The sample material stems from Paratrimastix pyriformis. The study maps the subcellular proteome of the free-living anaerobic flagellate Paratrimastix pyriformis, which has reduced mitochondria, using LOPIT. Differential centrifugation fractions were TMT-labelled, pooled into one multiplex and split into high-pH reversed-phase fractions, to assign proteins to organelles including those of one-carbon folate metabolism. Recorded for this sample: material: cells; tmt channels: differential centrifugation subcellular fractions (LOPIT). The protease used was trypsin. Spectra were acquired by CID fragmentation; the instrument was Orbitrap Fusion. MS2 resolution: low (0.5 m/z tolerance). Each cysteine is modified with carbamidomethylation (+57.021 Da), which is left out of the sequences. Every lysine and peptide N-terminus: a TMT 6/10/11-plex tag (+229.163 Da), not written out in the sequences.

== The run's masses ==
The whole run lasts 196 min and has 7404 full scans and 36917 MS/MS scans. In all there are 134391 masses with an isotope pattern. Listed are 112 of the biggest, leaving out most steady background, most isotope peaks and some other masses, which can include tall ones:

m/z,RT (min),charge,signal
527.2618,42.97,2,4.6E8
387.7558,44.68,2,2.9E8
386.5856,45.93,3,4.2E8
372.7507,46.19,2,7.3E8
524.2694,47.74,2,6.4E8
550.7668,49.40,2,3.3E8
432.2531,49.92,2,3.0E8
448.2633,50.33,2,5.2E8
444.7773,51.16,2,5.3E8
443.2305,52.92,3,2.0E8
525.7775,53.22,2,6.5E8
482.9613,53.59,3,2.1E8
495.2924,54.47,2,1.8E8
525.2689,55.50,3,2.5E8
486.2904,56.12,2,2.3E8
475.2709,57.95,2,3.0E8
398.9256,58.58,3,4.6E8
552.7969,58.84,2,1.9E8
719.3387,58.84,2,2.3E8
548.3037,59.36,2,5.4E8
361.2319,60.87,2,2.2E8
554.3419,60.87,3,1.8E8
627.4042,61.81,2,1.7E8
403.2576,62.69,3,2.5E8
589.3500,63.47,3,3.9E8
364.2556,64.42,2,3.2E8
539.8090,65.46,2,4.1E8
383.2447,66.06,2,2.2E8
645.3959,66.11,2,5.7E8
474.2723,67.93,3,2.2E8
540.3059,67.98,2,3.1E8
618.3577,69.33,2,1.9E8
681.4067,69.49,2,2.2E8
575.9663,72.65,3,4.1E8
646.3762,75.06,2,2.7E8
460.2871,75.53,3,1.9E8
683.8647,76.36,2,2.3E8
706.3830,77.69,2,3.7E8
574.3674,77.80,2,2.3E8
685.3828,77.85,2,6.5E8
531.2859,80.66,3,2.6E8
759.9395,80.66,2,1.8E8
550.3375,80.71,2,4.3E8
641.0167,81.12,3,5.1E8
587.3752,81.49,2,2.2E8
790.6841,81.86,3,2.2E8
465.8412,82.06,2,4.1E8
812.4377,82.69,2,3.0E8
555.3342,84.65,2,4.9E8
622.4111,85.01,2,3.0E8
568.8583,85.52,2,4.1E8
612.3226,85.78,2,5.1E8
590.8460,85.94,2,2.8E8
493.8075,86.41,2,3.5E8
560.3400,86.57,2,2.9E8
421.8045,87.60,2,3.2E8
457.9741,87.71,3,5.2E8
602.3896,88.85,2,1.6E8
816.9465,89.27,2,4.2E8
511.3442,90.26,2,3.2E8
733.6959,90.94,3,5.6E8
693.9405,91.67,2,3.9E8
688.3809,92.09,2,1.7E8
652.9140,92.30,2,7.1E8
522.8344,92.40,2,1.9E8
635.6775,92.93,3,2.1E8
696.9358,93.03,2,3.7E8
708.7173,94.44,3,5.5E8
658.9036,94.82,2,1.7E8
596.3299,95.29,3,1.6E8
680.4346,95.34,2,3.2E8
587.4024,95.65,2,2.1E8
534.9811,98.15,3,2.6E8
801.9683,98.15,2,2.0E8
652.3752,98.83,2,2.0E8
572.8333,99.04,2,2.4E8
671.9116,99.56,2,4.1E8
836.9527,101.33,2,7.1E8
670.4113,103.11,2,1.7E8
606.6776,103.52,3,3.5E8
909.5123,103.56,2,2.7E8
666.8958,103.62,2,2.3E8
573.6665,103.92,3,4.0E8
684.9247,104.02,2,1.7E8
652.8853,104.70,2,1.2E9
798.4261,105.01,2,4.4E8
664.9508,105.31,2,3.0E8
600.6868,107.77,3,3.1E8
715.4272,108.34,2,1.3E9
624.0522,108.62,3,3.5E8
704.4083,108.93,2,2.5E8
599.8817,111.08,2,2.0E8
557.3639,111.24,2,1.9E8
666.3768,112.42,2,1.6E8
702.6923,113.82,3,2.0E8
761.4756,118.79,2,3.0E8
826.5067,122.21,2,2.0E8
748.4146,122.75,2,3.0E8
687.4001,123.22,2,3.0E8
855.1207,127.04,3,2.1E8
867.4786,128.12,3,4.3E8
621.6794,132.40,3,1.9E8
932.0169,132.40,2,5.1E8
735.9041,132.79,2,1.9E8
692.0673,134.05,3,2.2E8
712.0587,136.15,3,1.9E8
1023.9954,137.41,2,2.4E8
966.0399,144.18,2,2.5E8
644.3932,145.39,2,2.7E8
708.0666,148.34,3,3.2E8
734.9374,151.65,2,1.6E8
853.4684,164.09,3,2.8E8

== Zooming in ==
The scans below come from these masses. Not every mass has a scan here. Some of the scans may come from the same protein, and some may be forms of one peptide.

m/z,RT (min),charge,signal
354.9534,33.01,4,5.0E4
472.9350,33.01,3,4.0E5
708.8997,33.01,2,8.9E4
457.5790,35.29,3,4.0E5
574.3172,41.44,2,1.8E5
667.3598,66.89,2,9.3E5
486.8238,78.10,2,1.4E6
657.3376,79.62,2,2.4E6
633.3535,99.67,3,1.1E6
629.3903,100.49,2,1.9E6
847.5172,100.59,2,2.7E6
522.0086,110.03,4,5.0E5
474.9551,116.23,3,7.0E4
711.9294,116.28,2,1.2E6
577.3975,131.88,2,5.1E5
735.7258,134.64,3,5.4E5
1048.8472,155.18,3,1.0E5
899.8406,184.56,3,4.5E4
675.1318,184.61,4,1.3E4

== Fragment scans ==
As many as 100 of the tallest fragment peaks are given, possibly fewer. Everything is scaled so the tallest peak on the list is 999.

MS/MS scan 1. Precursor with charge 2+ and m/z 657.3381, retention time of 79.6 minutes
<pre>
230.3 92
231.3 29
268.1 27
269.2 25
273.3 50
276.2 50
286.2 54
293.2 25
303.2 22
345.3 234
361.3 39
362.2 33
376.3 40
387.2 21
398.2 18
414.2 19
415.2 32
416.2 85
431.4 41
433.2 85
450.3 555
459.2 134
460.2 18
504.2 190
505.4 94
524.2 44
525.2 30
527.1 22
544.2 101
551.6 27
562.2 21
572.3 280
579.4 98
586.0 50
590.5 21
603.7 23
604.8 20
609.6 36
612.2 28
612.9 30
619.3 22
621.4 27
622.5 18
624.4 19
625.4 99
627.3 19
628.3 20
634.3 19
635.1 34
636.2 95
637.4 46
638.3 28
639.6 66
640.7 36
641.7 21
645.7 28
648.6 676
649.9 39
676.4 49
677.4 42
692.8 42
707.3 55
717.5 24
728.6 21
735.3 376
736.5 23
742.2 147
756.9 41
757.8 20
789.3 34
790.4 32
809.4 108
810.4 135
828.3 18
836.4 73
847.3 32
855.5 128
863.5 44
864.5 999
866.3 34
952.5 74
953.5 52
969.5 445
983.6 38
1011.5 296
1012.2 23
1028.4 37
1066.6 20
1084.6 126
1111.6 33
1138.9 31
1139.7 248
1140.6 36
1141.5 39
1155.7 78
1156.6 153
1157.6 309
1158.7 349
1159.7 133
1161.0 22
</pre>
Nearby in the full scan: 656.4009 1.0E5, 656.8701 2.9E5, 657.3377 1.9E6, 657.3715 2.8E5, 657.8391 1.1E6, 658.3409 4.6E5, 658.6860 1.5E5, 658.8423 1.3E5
Call: DNLYEFQR
Certainty: very strong, 99%
From: Serine/threonine-protein kinase ppk5 (PAPYR_9378, A0ABQ8U8J0)
Explained peaks:
- 864.5: b5
- 648.6: p-H2O++
- 450.3: y3
- 969.5: y7
- 735.3: b4
- 1011.5: b6
- 572.3: b3
- 1139.7: b7
- 345.3: b1
- 459.2: b2
- 855.5: y6
- 579.4: y4
- 286.2: y2-NH3
- 431.4: a2
- 983.6: a6
- 1140.6: b7 isotope
- 717.5: b4-H2O
- 736.5: b4 isotope
- 303.2: y2
- 460.2: b2 isotope

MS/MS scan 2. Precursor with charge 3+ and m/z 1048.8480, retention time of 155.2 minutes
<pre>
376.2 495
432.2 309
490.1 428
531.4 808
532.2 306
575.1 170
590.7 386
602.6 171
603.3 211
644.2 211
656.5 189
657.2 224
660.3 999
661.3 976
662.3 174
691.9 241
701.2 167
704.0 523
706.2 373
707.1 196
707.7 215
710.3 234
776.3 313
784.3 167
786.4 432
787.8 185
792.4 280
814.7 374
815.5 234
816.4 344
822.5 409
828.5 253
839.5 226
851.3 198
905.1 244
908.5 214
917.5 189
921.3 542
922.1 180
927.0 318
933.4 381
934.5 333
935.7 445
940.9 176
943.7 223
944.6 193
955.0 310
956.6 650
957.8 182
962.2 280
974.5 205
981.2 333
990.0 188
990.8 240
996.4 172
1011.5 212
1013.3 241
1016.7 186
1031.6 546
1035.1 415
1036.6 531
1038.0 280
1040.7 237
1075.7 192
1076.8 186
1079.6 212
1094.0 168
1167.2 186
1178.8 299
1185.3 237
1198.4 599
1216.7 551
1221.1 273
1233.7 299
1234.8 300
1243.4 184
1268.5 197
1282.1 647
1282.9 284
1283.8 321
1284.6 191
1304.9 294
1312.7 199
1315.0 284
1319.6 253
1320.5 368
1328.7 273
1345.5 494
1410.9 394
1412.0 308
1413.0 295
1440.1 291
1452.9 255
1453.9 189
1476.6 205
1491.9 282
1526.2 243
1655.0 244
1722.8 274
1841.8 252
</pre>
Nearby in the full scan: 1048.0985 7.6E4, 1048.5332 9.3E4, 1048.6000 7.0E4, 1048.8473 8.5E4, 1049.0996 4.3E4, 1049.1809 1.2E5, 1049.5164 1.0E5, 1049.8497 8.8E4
Call: MAVPSAFTYNVDEWADDDDIGLNK
Certainty: very strong, 99%
From: Serine/threonine-protein kinase ppk5 (PAPYR_9378, A0ABQ8U8J0)
Explained peaks:
- 660.3: y4
- 531.4: b3
- 956.6: b15++
- 921.3: b14++
- 376.2: y1
- 786.4: b6
- 490.1: y2
- 1410.9: b11
- 933.4: b7
- 432.2: b2
- 1412.0: b11 isotope
- 1233.7: y9
- 603.3: y3
- 974.5: y15++
- 917.5: y14++
- 1243.4: b20++

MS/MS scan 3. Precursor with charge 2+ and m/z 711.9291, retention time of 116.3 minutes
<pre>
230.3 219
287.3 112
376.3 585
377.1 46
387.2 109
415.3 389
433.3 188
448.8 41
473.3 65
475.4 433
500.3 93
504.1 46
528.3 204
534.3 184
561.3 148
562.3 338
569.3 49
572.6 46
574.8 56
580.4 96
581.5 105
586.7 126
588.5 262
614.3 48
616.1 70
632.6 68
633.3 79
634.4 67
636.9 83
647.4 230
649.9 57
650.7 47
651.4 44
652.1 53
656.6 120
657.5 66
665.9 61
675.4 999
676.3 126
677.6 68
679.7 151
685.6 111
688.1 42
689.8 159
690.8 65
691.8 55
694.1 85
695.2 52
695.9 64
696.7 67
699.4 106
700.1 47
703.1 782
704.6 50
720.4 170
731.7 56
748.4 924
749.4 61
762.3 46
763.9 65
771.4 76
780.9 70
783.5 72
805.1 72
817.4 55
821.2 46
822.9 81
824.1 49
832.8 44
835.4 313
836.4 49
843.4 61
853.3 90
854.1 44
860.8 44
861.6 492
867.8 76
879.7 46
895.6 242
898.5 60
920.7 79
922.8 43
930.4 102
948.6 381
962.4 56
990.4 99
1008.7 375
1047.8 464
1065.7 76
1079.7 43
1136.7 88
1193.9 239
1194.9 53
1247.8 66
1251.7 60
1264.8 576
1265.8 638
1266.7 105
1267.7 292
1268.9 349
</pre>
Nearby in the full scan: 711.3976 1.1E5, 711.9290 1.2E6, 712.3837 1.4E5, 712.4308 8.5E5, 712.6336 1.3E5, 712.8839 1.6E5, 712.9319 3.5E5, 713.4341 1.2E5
Call: GQLFPAFGK
Certainty: very strong, 99%
From: Lipin family protein (PAPYR_9585, A0ABQ8U9K4)
Explained peaks:
- 675.4: b4
- 748.4: y5
- 703.1: p-H2O++
- 376.3: y1
- 415.3: b2
- 1008.7: y7
- 562.3: y3-H2O
- 895.6: y6
- 647.4: a4
- 528.3: b3
- 433.3: y2
- 676.3: b4 isotope
- 287.3: b1
- 387.2: a2
- 990.4: b7
- 580.4: y3
- 500.3: a3
- 1136.7: y8
- 749.4: y5 isotope
- 377.1: y1 isotope
- 651.4: y4

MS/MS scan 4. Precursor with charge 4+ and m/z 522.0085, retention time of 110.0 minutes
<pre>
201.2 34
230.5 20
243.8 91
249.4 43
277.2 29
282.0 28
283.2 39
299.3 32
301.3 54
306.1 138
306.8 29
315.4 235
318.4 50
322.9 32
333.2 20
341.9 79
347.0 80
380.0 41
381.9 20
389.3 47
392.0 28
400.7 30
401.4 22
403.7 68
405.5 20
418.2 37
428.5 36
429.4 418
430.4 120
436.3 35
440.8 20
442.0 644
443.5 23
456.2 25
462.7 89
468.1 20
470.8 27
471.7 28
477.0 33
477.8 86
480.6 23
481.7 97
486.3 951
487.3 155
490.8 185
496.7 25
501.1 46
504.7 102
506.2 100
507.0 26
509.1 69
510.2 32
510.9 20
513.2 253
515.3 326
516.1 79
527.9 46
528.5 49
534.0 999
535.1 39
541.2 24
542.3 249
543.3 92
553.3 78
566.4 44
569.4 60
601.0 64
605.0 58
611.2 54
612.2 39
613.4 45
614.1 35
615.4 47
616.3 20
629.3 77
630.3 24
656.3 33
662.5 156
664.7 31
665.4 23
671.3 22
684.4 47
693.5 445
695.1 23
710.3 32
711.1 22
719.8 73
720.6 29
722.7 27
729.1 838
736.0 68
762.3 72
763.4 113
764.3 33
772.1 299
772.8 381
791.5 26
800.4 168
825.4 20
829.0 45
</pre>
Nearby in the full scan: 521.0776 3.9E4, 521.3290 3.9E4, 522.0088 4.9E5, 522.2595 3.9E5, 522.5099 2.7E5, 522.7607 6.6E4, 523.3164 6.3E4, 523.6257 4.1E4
Call: none found

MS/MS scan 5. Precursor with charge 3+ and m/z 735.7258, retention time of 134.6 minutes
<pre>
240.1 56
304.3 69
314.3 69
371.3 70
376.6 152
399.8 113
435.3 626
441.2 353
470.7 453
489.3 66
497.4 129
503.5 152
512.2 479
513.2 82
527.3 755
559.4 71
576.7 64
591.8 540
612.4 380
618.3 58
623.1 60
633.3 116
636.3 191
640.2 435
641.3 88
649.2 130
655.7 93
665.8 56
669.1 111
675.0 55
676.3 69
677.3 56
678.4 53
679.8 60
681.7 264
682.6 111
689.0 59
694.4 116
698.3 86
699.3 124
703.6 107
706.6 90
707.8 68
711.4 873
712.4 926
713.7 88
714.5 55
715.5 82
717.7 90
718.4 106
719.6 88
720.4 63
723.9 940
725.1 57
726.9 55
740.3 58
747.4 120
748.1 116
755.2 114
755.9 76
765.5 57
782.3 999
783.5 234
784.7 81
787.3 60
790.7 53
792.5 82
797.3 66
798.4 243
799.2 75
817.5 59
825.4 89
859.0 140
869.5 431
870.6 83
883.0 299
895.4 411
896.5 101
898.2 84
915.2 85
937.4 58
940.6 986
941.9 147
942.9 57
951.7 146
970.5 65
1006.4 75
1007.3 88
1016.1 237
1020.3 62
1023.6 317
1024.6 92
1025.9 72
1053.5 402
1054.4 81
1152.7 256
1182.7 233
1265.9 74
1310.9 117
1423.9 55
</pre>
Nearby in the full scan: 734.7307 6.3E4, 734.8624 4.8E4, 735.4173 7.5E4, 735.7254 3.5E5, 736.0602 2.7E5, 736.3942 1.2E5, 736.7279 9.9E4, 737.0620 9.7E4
Call: GPIDWAALEQLAAQAHER
Certainty: very strong, 99%
From: Nucleolar complex-associated protein 3 (PAPYR_877, A0ABQ8UT17)
Explained peaks:
- 782.3: y7
- 940.6: b7
- 712.4: b11++
- 711.4: y6
- 527.3: b8++
- 435.3: b6++
- 591.8: b9++
- 512.2: y4
- 640.2: y5
- 869.5: b6
- 895.4: y8
- 1053.5: b8
- 612.4: b4
- 441.2: y3
- 1023.6: y9
- 883.0: b15++
- 1152.7: y10
- 798.4: b5
- 1016.1: b17++
- 1182.7: b9
- 497.4: b3
- 748.1: b12++
- 633.3: y11++
- 694.4: y6-NH3
- 669.1: y12++
- 703.6: b11-H2O++
- 896.5: y8 isotope
- 1024.6: y9 isotope
- 641.3: y5 isotope
- 870.6: b6 isotope
- 513.2: y4 isotope
- 1054.4: b8 isotope
- 799.2: b5 isotope
- 304.3: y2
- 797.3: y14++
- 576.7: y10++
- 1423.9: b11

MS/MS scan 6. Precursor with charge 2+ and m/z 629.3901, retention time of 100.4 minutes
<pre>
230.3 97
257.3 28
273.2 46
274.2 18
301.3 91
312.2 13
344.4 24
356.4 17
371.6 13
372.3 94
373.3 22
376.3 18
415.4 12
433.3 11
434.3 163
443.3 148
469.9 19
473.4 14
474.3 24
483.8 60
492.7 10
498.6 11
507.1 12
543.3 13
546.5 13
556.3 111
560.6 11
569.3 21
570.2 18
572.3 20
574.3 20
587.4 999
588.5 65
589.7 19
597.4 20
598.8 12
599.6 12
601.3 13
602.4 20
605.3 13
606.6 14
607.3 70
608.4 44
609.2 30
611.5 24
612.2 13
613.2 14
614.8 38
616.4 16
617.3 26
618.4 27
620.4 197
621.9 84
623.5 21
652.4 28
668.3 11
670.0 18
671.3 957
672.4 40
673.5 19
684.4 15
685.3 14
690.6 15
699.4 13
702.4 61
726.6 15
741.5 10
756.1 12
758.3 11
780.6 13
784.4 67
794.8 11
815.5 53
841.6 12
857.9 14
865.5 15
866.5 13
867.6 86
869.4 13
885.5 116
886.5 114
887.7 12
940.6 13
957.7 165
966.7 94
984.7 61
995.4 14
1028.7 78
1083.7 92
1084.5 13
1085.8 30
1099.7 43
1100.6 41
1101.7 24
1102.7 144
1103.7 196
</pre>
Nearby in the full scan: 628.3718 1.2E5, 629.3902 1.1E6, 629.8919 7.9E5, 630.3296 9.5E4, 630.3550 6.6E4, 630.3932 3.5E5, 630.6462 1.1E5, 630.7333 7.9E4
Call: AAALDLTVVR
Certainty: very strong, 99%
From: Nucleolar complex-associated protein 3 (PAPYR_877, A0ABQ8UT17)
Explained peaks:
- 587.4: y5
- 671.3: b5
- 620.4: p-H2O++
- 957.7: y9
- 443.3: b3
- 885.5: b7
- 886.5: y8
- 556.3: b4
- 966.7: b8-H2O
- 372.3: b2
- 1083.7: b9
- 301.3: b1
- 867.6: b7-H2O
- 784.4: b6
- 588.5: y5 isotope
- 702.4: y6
- 984.7: b8
- 815.5: y7
- 273.2: a1
- 672.4: b5 isotope
- 474.3: y4
- 344.4: a2
- 569.3: y5-H2O
- 1084.5: b9 isotope

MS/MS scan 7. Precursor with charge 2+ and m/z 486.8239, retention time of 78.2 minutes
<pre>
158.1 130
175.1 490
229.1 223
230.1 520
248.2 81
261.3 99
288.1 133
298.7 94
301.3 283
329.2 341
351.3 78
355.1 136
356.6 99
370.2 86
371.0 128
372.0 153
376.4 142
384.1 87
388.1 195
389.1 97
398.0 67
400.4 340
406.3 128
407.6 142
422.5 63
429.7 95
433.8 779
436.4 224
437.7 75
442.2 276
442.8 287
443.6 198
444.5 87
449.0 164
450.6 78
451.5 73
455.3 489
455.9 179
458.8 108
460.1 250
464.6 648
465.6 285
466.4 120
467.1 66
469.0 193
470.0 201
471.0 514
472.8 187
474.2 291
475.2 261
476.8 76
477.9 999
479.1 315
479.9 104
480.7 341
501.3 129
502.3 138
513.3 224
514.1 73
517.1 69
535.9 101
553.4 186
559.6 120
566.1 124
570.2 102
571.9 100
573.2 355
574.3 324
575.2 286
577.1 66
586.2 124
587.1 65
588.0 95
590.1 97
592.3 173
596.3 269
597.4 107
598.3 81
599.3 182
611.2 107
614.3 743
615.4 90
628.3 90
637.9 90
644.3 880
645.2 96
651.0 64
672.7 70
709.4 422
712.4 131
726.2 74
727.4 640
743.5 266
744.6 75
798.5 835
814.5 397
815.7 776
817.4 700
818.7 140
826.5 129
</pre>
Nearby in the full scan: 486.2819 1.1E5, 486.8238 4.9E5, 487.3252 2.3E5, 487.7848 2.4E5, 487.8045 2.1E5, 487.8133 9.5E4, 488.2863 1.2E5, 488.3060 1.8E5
Call: VATLIAR
Certainty: strong, 95%
From: Nucleolar complex-associated protein 3 (PAPYR_877, A0ABQ8UT17)
Explained peaks:
- 477.9: p-H2O++
- 644.3: y6
- 798.5: b6
- 614.3: b4
- 727.4: b5
- 175.1: y1
- 573.2: y5
- 329.2: b1
- 596.3: b4-H2O
- 229.1: y2-NH3
- 501.3: b3
- 597.4: b4-H2O isotope
- 645.2: y6 isotope
- 615.4: b4 isotope

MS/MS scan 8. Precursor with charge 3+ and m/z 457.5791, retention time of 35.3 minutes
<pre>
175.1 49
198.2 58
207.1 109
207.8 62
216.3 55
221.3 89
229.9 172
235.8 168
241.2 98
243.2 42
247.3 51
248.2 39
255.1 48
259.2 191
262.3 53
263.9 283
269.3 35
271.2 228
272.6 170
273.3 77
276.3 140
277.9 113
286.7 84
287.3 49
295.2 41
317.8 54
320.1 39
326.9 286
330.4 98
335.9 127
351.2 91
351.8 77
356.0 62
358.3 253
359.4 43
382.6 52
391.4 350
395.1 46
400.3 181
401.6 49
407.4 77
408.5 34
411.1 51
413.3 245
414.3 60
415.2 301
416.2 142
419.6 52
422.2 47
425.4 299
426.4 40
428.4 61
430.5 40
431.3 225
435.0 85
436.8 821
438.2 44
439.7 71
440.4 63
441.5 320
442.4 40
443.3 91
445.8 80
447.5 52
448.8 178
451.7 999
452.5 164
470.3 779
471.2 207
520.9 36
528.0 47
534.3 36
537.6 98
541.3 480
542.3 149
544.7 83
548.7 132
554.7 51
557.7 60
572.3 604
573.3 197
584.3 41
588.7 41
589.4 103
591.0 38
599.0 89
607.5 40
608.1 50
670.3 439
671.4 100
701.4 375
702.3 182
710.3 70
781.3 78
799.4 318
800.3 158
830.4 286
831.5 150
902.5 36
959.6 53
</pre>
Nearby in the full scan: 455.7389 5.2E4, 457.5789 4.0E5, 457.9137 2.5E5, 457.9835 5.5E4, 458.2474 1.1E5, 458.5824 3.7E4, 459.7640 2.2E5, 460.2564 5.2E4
Call: QTIEEAGHTR
Certainty: very strong, 99%
From: Serine/threonine-protein kinase ppk5 (PAPYR_9378, A0ABQ8U8J0)
Explained peaks:
- 470.3: y4
- 572.3: b3
- 541.3: y5
- 670.3: y6
- 701.4: b4
- 799.4: y7
- 830.4: b5
- 358.3: b1
- 413.3: y3
- 271.2: y5++
- 431.3: a2
- 471.2: y4 isotope
- 573.3: b3 isotope
- 259.2: y2-NH3
- 702.3: b4 isotope
- 400.3: y7++
- 235.8: y4++
- 800.3: y7 isotope
- 831.5: b5 isotope
- 542.3: y5 isotope
- 276.3: y2
- 548.7: b8++
- 335.9: y6++
- 207.1: y3++
- 671.4: y6 isotope
- 599.0: b9++
- 414.3: y3 isotope
- 175.1: y1
- 359.4: b1 isotope

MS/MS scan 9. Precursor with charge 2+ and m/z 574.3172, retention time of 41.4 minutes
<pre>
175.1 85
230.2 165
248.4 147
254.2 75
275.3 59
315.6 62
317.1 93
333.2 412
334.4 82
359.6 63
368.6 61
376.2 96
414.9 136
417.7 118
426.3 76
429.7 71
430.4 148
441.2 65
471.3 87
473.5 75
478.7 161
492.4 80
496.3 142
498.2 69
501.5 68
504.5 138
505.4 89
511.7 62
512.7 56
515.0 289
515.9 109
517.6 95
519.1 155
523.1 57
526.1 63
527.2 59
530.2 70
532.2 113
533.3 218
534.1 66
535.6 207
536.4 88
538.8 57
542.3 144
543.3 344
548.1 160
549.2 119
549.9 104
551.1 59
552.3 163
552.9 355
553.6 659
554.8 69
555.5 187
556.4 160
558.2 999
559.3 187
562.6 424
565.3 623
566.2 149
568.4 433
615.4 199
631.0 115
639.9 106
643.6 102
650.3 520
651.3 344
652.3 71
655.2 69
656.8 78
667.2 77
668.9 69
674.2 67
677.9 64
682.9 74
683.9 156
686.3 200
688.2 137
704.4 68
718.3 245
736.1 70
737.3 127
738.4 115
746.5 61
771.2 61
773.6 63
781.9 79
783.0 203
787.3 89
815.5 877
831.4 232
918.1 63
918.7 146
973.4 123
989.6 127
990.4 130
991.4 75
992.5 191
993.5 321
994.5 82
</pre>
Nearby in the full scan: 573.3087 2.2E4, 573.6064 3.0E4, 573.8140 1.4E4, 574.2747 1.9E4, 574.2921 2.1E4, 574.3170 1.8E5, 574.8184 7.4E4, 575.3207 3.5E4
Call: SIGQAEGTR
Certainty: strong, 95%
From: Lipin family protein (PAPYR_9585, A0ABQ8U9K4)
Explained peaks:
- 815.5: b6
- 565.3: p-H2O++
- 333.2: y3
- 718.3: y7
- 831.4: y8
- 533.3: y5
- 686.3: b5
- 615.4: b4
- 430.4: b2
- 973.4: b8
- 317.1: b1
- 175.1: y1
- 534.1: y5 isotope

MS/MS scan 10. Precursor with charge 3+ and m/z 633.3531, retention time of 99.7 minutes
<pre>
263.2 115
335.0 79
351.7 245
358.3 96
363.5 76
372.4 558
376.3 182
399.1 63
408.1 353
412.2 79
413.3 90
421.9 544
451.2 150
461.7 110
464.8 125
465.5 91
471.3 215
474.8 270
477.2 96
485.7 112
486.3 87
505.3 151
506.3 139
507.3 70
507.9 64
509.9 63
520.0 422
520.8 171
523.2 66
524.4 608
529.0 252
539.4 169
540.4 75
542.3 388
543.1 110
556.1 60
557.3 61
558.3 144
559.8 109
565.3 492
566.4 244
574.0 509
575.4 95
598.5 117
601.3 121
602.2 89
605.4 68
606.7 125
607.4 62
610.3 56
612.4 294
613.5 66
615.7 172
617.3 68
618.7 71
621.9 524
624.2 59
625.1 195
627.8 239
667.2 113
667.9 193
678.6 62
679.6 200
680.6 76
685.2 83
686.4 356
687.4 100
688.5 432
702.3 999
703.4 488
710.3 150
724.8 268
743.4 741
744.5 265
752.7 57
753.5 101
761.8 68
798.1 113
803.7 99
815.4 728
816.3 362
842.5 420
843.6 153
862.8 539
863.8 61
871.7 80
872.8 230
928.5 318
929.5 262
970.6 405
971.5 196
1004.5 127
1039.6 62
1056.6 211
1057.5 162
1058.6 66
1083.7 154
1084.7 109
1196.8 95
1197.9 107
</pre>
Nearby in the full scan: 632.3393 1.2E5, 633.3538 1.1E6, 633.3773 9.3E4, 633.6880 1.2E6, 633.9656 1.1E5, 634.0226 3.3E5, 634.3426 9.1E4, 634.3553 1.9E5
Call: QLSQGVQILHNFER
Certainty: very strong, 99%
From: Nucleolar complex-associated protein 3 (PAPYR_877, A0ABQ8UT17)
Explained peaks:
- 702.3: y5
- 743.4: b5
- 815.4: y6
- 862.8: b13++
- 565.3: y4
- 703.4: y5 isotope
- 842.5: b6
- 970.6: b7
- 542.3: b8++
- 816.3: y6 isotope
- 686.4: b4
- 928.5: y7
- 744.5: b5 isotope
- 529.0: y8++
- 351.7: y5++
- 566.4: y4 isotope
- 471.3: b2
- 1056.6: y8
- 971.5: b7 isotope
- 1057.5: y8 isotope
- 1083.7: b8
- 843.6: b6 isotope
- 451.2: y3
- 558.3: b3
- 606.7: y10++
- 464.8: y7++
- 798.1: b12++
- 1084.7: b8 isotope
- 687.4: b4 isotope
- 358.3: b1
- 1196.8: b9

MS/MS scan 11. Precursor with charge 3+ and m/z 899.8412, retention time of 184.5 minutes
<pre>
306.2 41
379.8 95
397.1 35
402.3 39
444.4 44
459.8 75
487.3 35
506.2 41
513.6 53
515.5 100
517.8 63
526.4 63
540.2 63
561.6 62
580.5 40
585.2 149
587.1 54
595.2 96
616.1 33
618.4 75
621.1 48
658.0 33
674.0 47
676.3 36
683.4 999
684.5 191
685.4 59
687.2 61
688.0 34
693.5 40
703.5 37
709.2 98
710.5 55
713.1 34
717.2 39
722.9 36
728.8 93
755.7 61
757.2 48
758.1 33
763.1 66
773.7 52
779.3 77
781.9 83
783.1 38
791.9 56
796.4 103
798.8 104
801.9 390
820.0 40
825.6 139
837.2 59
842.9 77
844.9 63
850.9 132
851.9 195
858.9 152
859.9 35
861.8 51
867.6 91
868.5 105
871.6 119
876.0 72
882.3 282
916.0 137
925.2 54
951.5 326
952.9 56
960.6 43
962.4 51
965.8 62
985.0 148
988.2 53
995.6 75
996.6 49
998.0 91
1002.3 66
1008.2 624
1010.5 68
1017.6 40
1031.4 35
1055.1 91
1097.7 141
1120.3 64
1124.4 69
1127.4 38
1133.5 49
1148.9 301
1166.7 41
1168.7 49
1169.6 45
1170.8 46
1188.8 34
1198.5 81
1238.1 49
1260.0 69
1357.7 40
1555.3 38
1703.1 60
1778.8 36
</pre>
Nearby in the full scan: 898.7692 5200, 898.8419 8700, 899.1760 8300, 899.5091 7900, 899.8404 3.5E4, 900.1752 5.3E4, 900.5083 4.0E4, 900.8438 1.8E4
Call: TEAGVALLLADGDFVEALPALVQR
Certainty: very strong, 99%
From: ARM repeat N-terminal plant domain-containing protein (PAPYR_142, A0ABQ8UVK8)
Explained peaks:
- 683.4: y6
- 1008.2: b18++
- 801.9: b14++
- 951.5: b17++
- 1148.9: b21++
- 851.9: b15++
- 684.5: y6 isotope
- 585.2: b10++
- 1097.7: b9
- 916.0: b16++
- 871.6: b7
- 796.4: y7
- 515.5: y4
- 379.8: b6++
- 728.8: b13++
- 867.6: y8
- 1198.5: b22++
- 1168.7: b10
- 1169.6: b10 isotope
- 1357.7: y12
- 402.3: y3

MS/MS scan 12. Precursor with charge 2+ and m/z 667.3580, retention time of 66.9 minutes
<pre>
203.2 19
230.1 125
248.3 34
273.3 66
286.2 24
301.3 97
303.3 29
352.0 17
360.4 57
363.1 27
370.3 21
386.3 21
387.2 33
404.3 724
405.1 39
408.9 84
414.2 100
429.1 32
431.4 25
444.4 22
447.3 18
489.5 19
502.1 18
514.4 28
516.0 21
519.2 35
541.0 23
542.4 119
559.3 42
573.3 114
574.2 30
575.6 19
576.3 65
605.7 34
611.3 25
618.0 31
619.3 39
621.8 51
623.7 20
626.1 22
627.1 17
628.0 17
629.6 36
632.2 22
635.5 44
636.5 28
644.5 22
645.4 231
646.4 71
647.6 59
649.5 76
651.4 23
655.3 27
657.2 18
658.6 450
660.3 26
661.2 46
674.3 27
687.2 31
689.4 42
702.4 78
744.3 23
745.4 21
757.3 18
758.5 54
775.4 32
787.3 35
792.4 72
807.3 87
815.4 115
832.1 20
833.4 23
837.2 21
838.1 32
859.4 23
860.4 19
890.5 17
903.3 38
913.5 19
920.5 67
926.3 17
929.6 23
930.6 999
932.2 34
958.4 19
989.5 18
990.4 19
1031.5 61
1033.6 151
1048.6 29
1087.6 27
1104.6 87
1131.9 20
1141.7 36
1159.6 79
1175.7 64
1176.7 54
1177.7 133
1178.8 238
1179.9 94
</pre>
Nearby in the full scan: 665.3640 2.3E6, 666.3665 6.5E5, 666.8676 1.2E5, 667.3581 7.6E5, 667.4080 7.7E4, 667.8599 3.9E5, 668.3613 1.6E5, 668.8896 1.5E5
Call: ALQCLDTQR
Certainty: very strong, 99%
From: Serine/threonine-protein kinase ppk5 (PAPYR_9378, A0ABQ8U8J0)
Explained peaks:
- 930.6: b6
- 404.3: y3
- 658.6: p-H2O++
- 1033.6: y8
- 542.4: b3
- 815.4: b5
- 414.2: b2
- 301.3: b1
- 1159.6: b8
- 702.4: b4
- 792.4: y6
- 920.5: y7
- 273.3: a1
- 1031.5: b7
- 1141.7: b8-H2O
- 387.2: y3-NH3
- 775.4: y6-NH3
- 303.3: y2
- 514.4: a3
- 286.2: y2-NH3

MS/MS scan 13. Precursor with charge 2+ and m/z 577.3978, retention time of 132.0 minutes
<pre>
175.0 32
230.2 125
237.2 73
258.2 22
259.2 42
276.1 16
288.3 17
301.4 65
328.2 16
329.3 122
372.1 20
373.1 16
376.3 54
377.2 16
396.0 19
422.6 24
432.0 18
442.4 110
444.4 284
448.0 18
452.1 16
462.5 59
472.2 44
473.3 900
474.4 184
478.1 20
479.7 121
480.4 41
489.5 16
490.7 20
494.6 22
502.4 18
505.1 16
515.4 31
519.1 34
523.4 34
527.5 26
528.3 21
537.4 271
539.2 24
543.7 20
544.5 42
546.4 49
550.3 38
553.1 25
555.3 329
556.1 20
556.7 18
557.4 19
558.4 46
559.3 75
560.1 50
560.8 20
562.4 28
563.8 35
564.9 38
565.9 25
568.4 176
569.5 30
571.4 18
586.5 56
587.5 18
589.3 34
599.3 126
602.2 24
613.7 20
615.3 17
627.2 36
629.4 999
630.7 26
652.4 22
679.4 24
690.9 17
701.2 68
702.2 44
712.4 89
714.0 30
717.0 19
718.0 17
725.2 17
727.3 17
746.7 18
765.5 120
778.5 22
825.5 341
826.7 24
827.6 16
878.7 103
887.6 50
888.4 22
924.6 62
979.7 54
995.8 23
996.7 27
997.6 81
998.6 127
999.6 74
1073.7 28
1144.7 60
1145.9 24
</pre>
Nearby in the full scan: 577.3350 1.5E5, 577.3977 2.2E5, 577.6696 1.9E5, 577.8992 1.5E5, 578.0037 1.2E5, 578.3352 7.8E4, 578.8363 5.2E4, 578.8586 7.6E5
Call: VLLPLLTR
Certainty: very strong, 99%
From: ARM repeat N-terminal plant domain-containing protein (PAPYR_142, A0ABQ8UVK8)
Explained peaks:
- 825.5: y7
- 555.3: b3
- 537.4: b3-H2O
- 568.4: p-H2O++
- 599.3: y5
- 329.3: b1
- 765.5: b5
- 442.4: b2
- 878.7: b6
- 712.4: y6
- 979.7: b7
- 259.2: y2-NH3
- 527.5: a3
- 826.7: y7 isotope
- 652.4: b4
- 258.2: y2-H2O
- 556.1: b3 isotope
- 372.1: y3-NH3
- 276.1: y2

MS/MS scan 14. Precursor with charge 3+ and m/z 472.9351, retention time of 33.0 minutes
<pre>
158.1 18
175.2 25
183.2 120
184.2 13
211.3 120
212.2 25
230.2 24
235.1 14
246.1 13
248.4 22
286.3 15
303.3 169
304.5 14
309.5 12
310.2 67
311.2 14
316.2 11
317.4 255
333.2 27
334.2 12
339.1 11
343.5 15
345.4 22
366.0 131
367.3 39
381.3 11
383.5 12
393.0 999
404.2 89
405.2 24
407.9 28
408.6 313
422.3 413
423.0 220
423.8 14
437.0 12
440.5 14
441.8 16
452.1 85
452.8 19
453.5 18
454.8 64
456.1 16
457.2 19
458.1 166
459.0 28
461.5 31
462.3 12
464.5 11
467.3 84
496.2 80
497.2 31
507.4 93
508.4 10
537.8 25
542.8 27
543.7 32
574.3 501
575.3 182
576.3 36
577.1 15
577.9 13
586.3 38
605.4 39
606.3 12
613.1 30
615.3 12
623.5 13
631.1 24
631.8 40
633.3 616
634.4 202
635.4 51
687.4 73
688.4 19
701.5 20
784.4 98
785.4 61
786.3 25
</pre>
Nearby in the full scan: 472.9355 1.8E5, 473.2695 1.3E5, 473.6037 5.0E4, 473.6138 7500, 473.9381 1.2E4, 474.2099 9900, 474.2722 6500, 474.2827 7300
Call: HEHPLVAASAR
Certainty: very strong, 99%
From: Nucleolar complex-associated protein 3 (PAPYR_877, A0ABQ8UT17)
Explained peaks:
- 393.0: y8++
- 633.3: b3
- 574.3: y6
- 422.3: b5++
- 317.4: b3++
- 634.4: b3 isotope
- 575.3: y6 isotope
- 366.0: b4++
- 784.4: y8
- 507.4: b7++
- 404.2: y4
- 467.3: p-H2O+++
- 496.2: b2
- 687.4: y7
- 785.4: y8 isotope
- 605.4: a3
- 367.3: b1
- 586.3: b9++
- 461.5: y9++
- 497.2: b2 isotope
- 333.2: y3
- 542.8: b8++
- 175.2: y1
- 405.2: y4 isotope
- 688.4: y7 isotope

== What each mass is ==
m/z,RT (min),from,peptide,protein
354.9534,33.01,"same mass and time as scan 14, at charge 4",HEHPLVAASAR,Nucleolar complex-associated protein 3 (A0ABQ8UT17)
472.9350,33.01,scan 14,HEHPLVAASAR,Nucleolar complex-associated protein 3 (A0ABQ8UT17)
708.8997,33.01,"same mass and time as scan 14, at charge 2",HEHPLVAASAR,Nucleolar complex-associated protein 3 (A0ABQ8UT17)
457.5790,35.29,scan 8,QTIEEAGHTR,Serine/threonine-protein kinase ppk5 (A0ABQ8U8J0)
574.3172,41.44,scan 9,SIGQAEGTR,Lipin family protein (A0ABQ8U9K4)
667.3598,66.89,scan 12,ALQCLDTQR,Serine/threonine-protein kinase ppk5 (A0ABQ8U8J0)
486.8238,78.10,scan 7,VATLIAR,Nucleolar complex-associated protein 3 (A0ABQ8UT17)
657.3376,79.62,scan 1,DNLYEFQR,Serine/threonine-protein kinase ppk5 (A0ABQ8U8J0)
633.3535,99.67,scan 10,QLSQGVQILHNFER,Nucleolar complex-associated protein 3 (A0ABQ8UT17)
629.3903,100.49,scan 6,AAALDLTVVR,Nucleolar complex-associated protein 3 (A0ABQ8UT17)
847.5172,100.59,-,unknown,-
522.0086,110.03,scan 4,unknown,-
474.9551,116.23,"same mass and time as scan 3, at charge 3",GQLFPAFGK,Lipin family protein (A0ABQ8U9K4)
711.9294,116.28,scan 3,GQLFPAFGK,Lipin family protein (A0ABQ8U9K4)
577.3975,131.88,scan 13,VLLPLLTR,ARM repeat N-terminal plant domain-containing protein (A0ABQ8UVK8)
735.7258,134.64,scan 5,GPIDWAALEQLAAQAHER,Nucleolar complex-associated protein 3 (A0ABQ8UT17)
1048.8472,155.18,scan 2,MAVPSAFTYNVDEWADDDDIGLNK,Serine/threonine-protein kinase ppk5 (A0ABQ8U8J0)
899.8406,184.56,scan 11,TEAGVALLLADGDFVEALPALVQR,ARM repeat N-terminal plant domain-containing protein (A0ABQ8UVK8)
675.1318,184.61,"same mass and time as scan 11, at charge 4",TEAGVALLLADGDFVEALPALVQR,ARM repeat N-terminal plant domain-containing protein (A0ABQ8UVK8)

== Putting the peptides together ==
- Scans 1, 2, 8 and 12: 4 peptides of Serine/threonine-protein kinase ppk5 (PAPYR_9378, A0ABQ8U8J0). These scans cover residues 149-172, 316-325, 480-488 and 622-629 of its 865 residues.
- Scans 3 and 9: 2 peptides of Lipin family protein (PAPYR_9585, A0ABQ8U9K4). These scans cover residues 487-495 and 523-531 of its 1113 residues.
- Scans 5, 6, 7, 10 and 14: 5 peptides of Nucleolar complex-associated protein 3 (PAPYR_877, A0ABQ8UT17). These scans cover residues 79-92, 179-185, 455-482 and 602-612 of its 791 residues.
- Scans 11 and 13: 2 peptides of ARM repeat N-terminal plant domain-containing protein (PAPYR_142, A0ABQ8UVK8). These scans cover residues 227-250 and 343-350 of its 885 residues.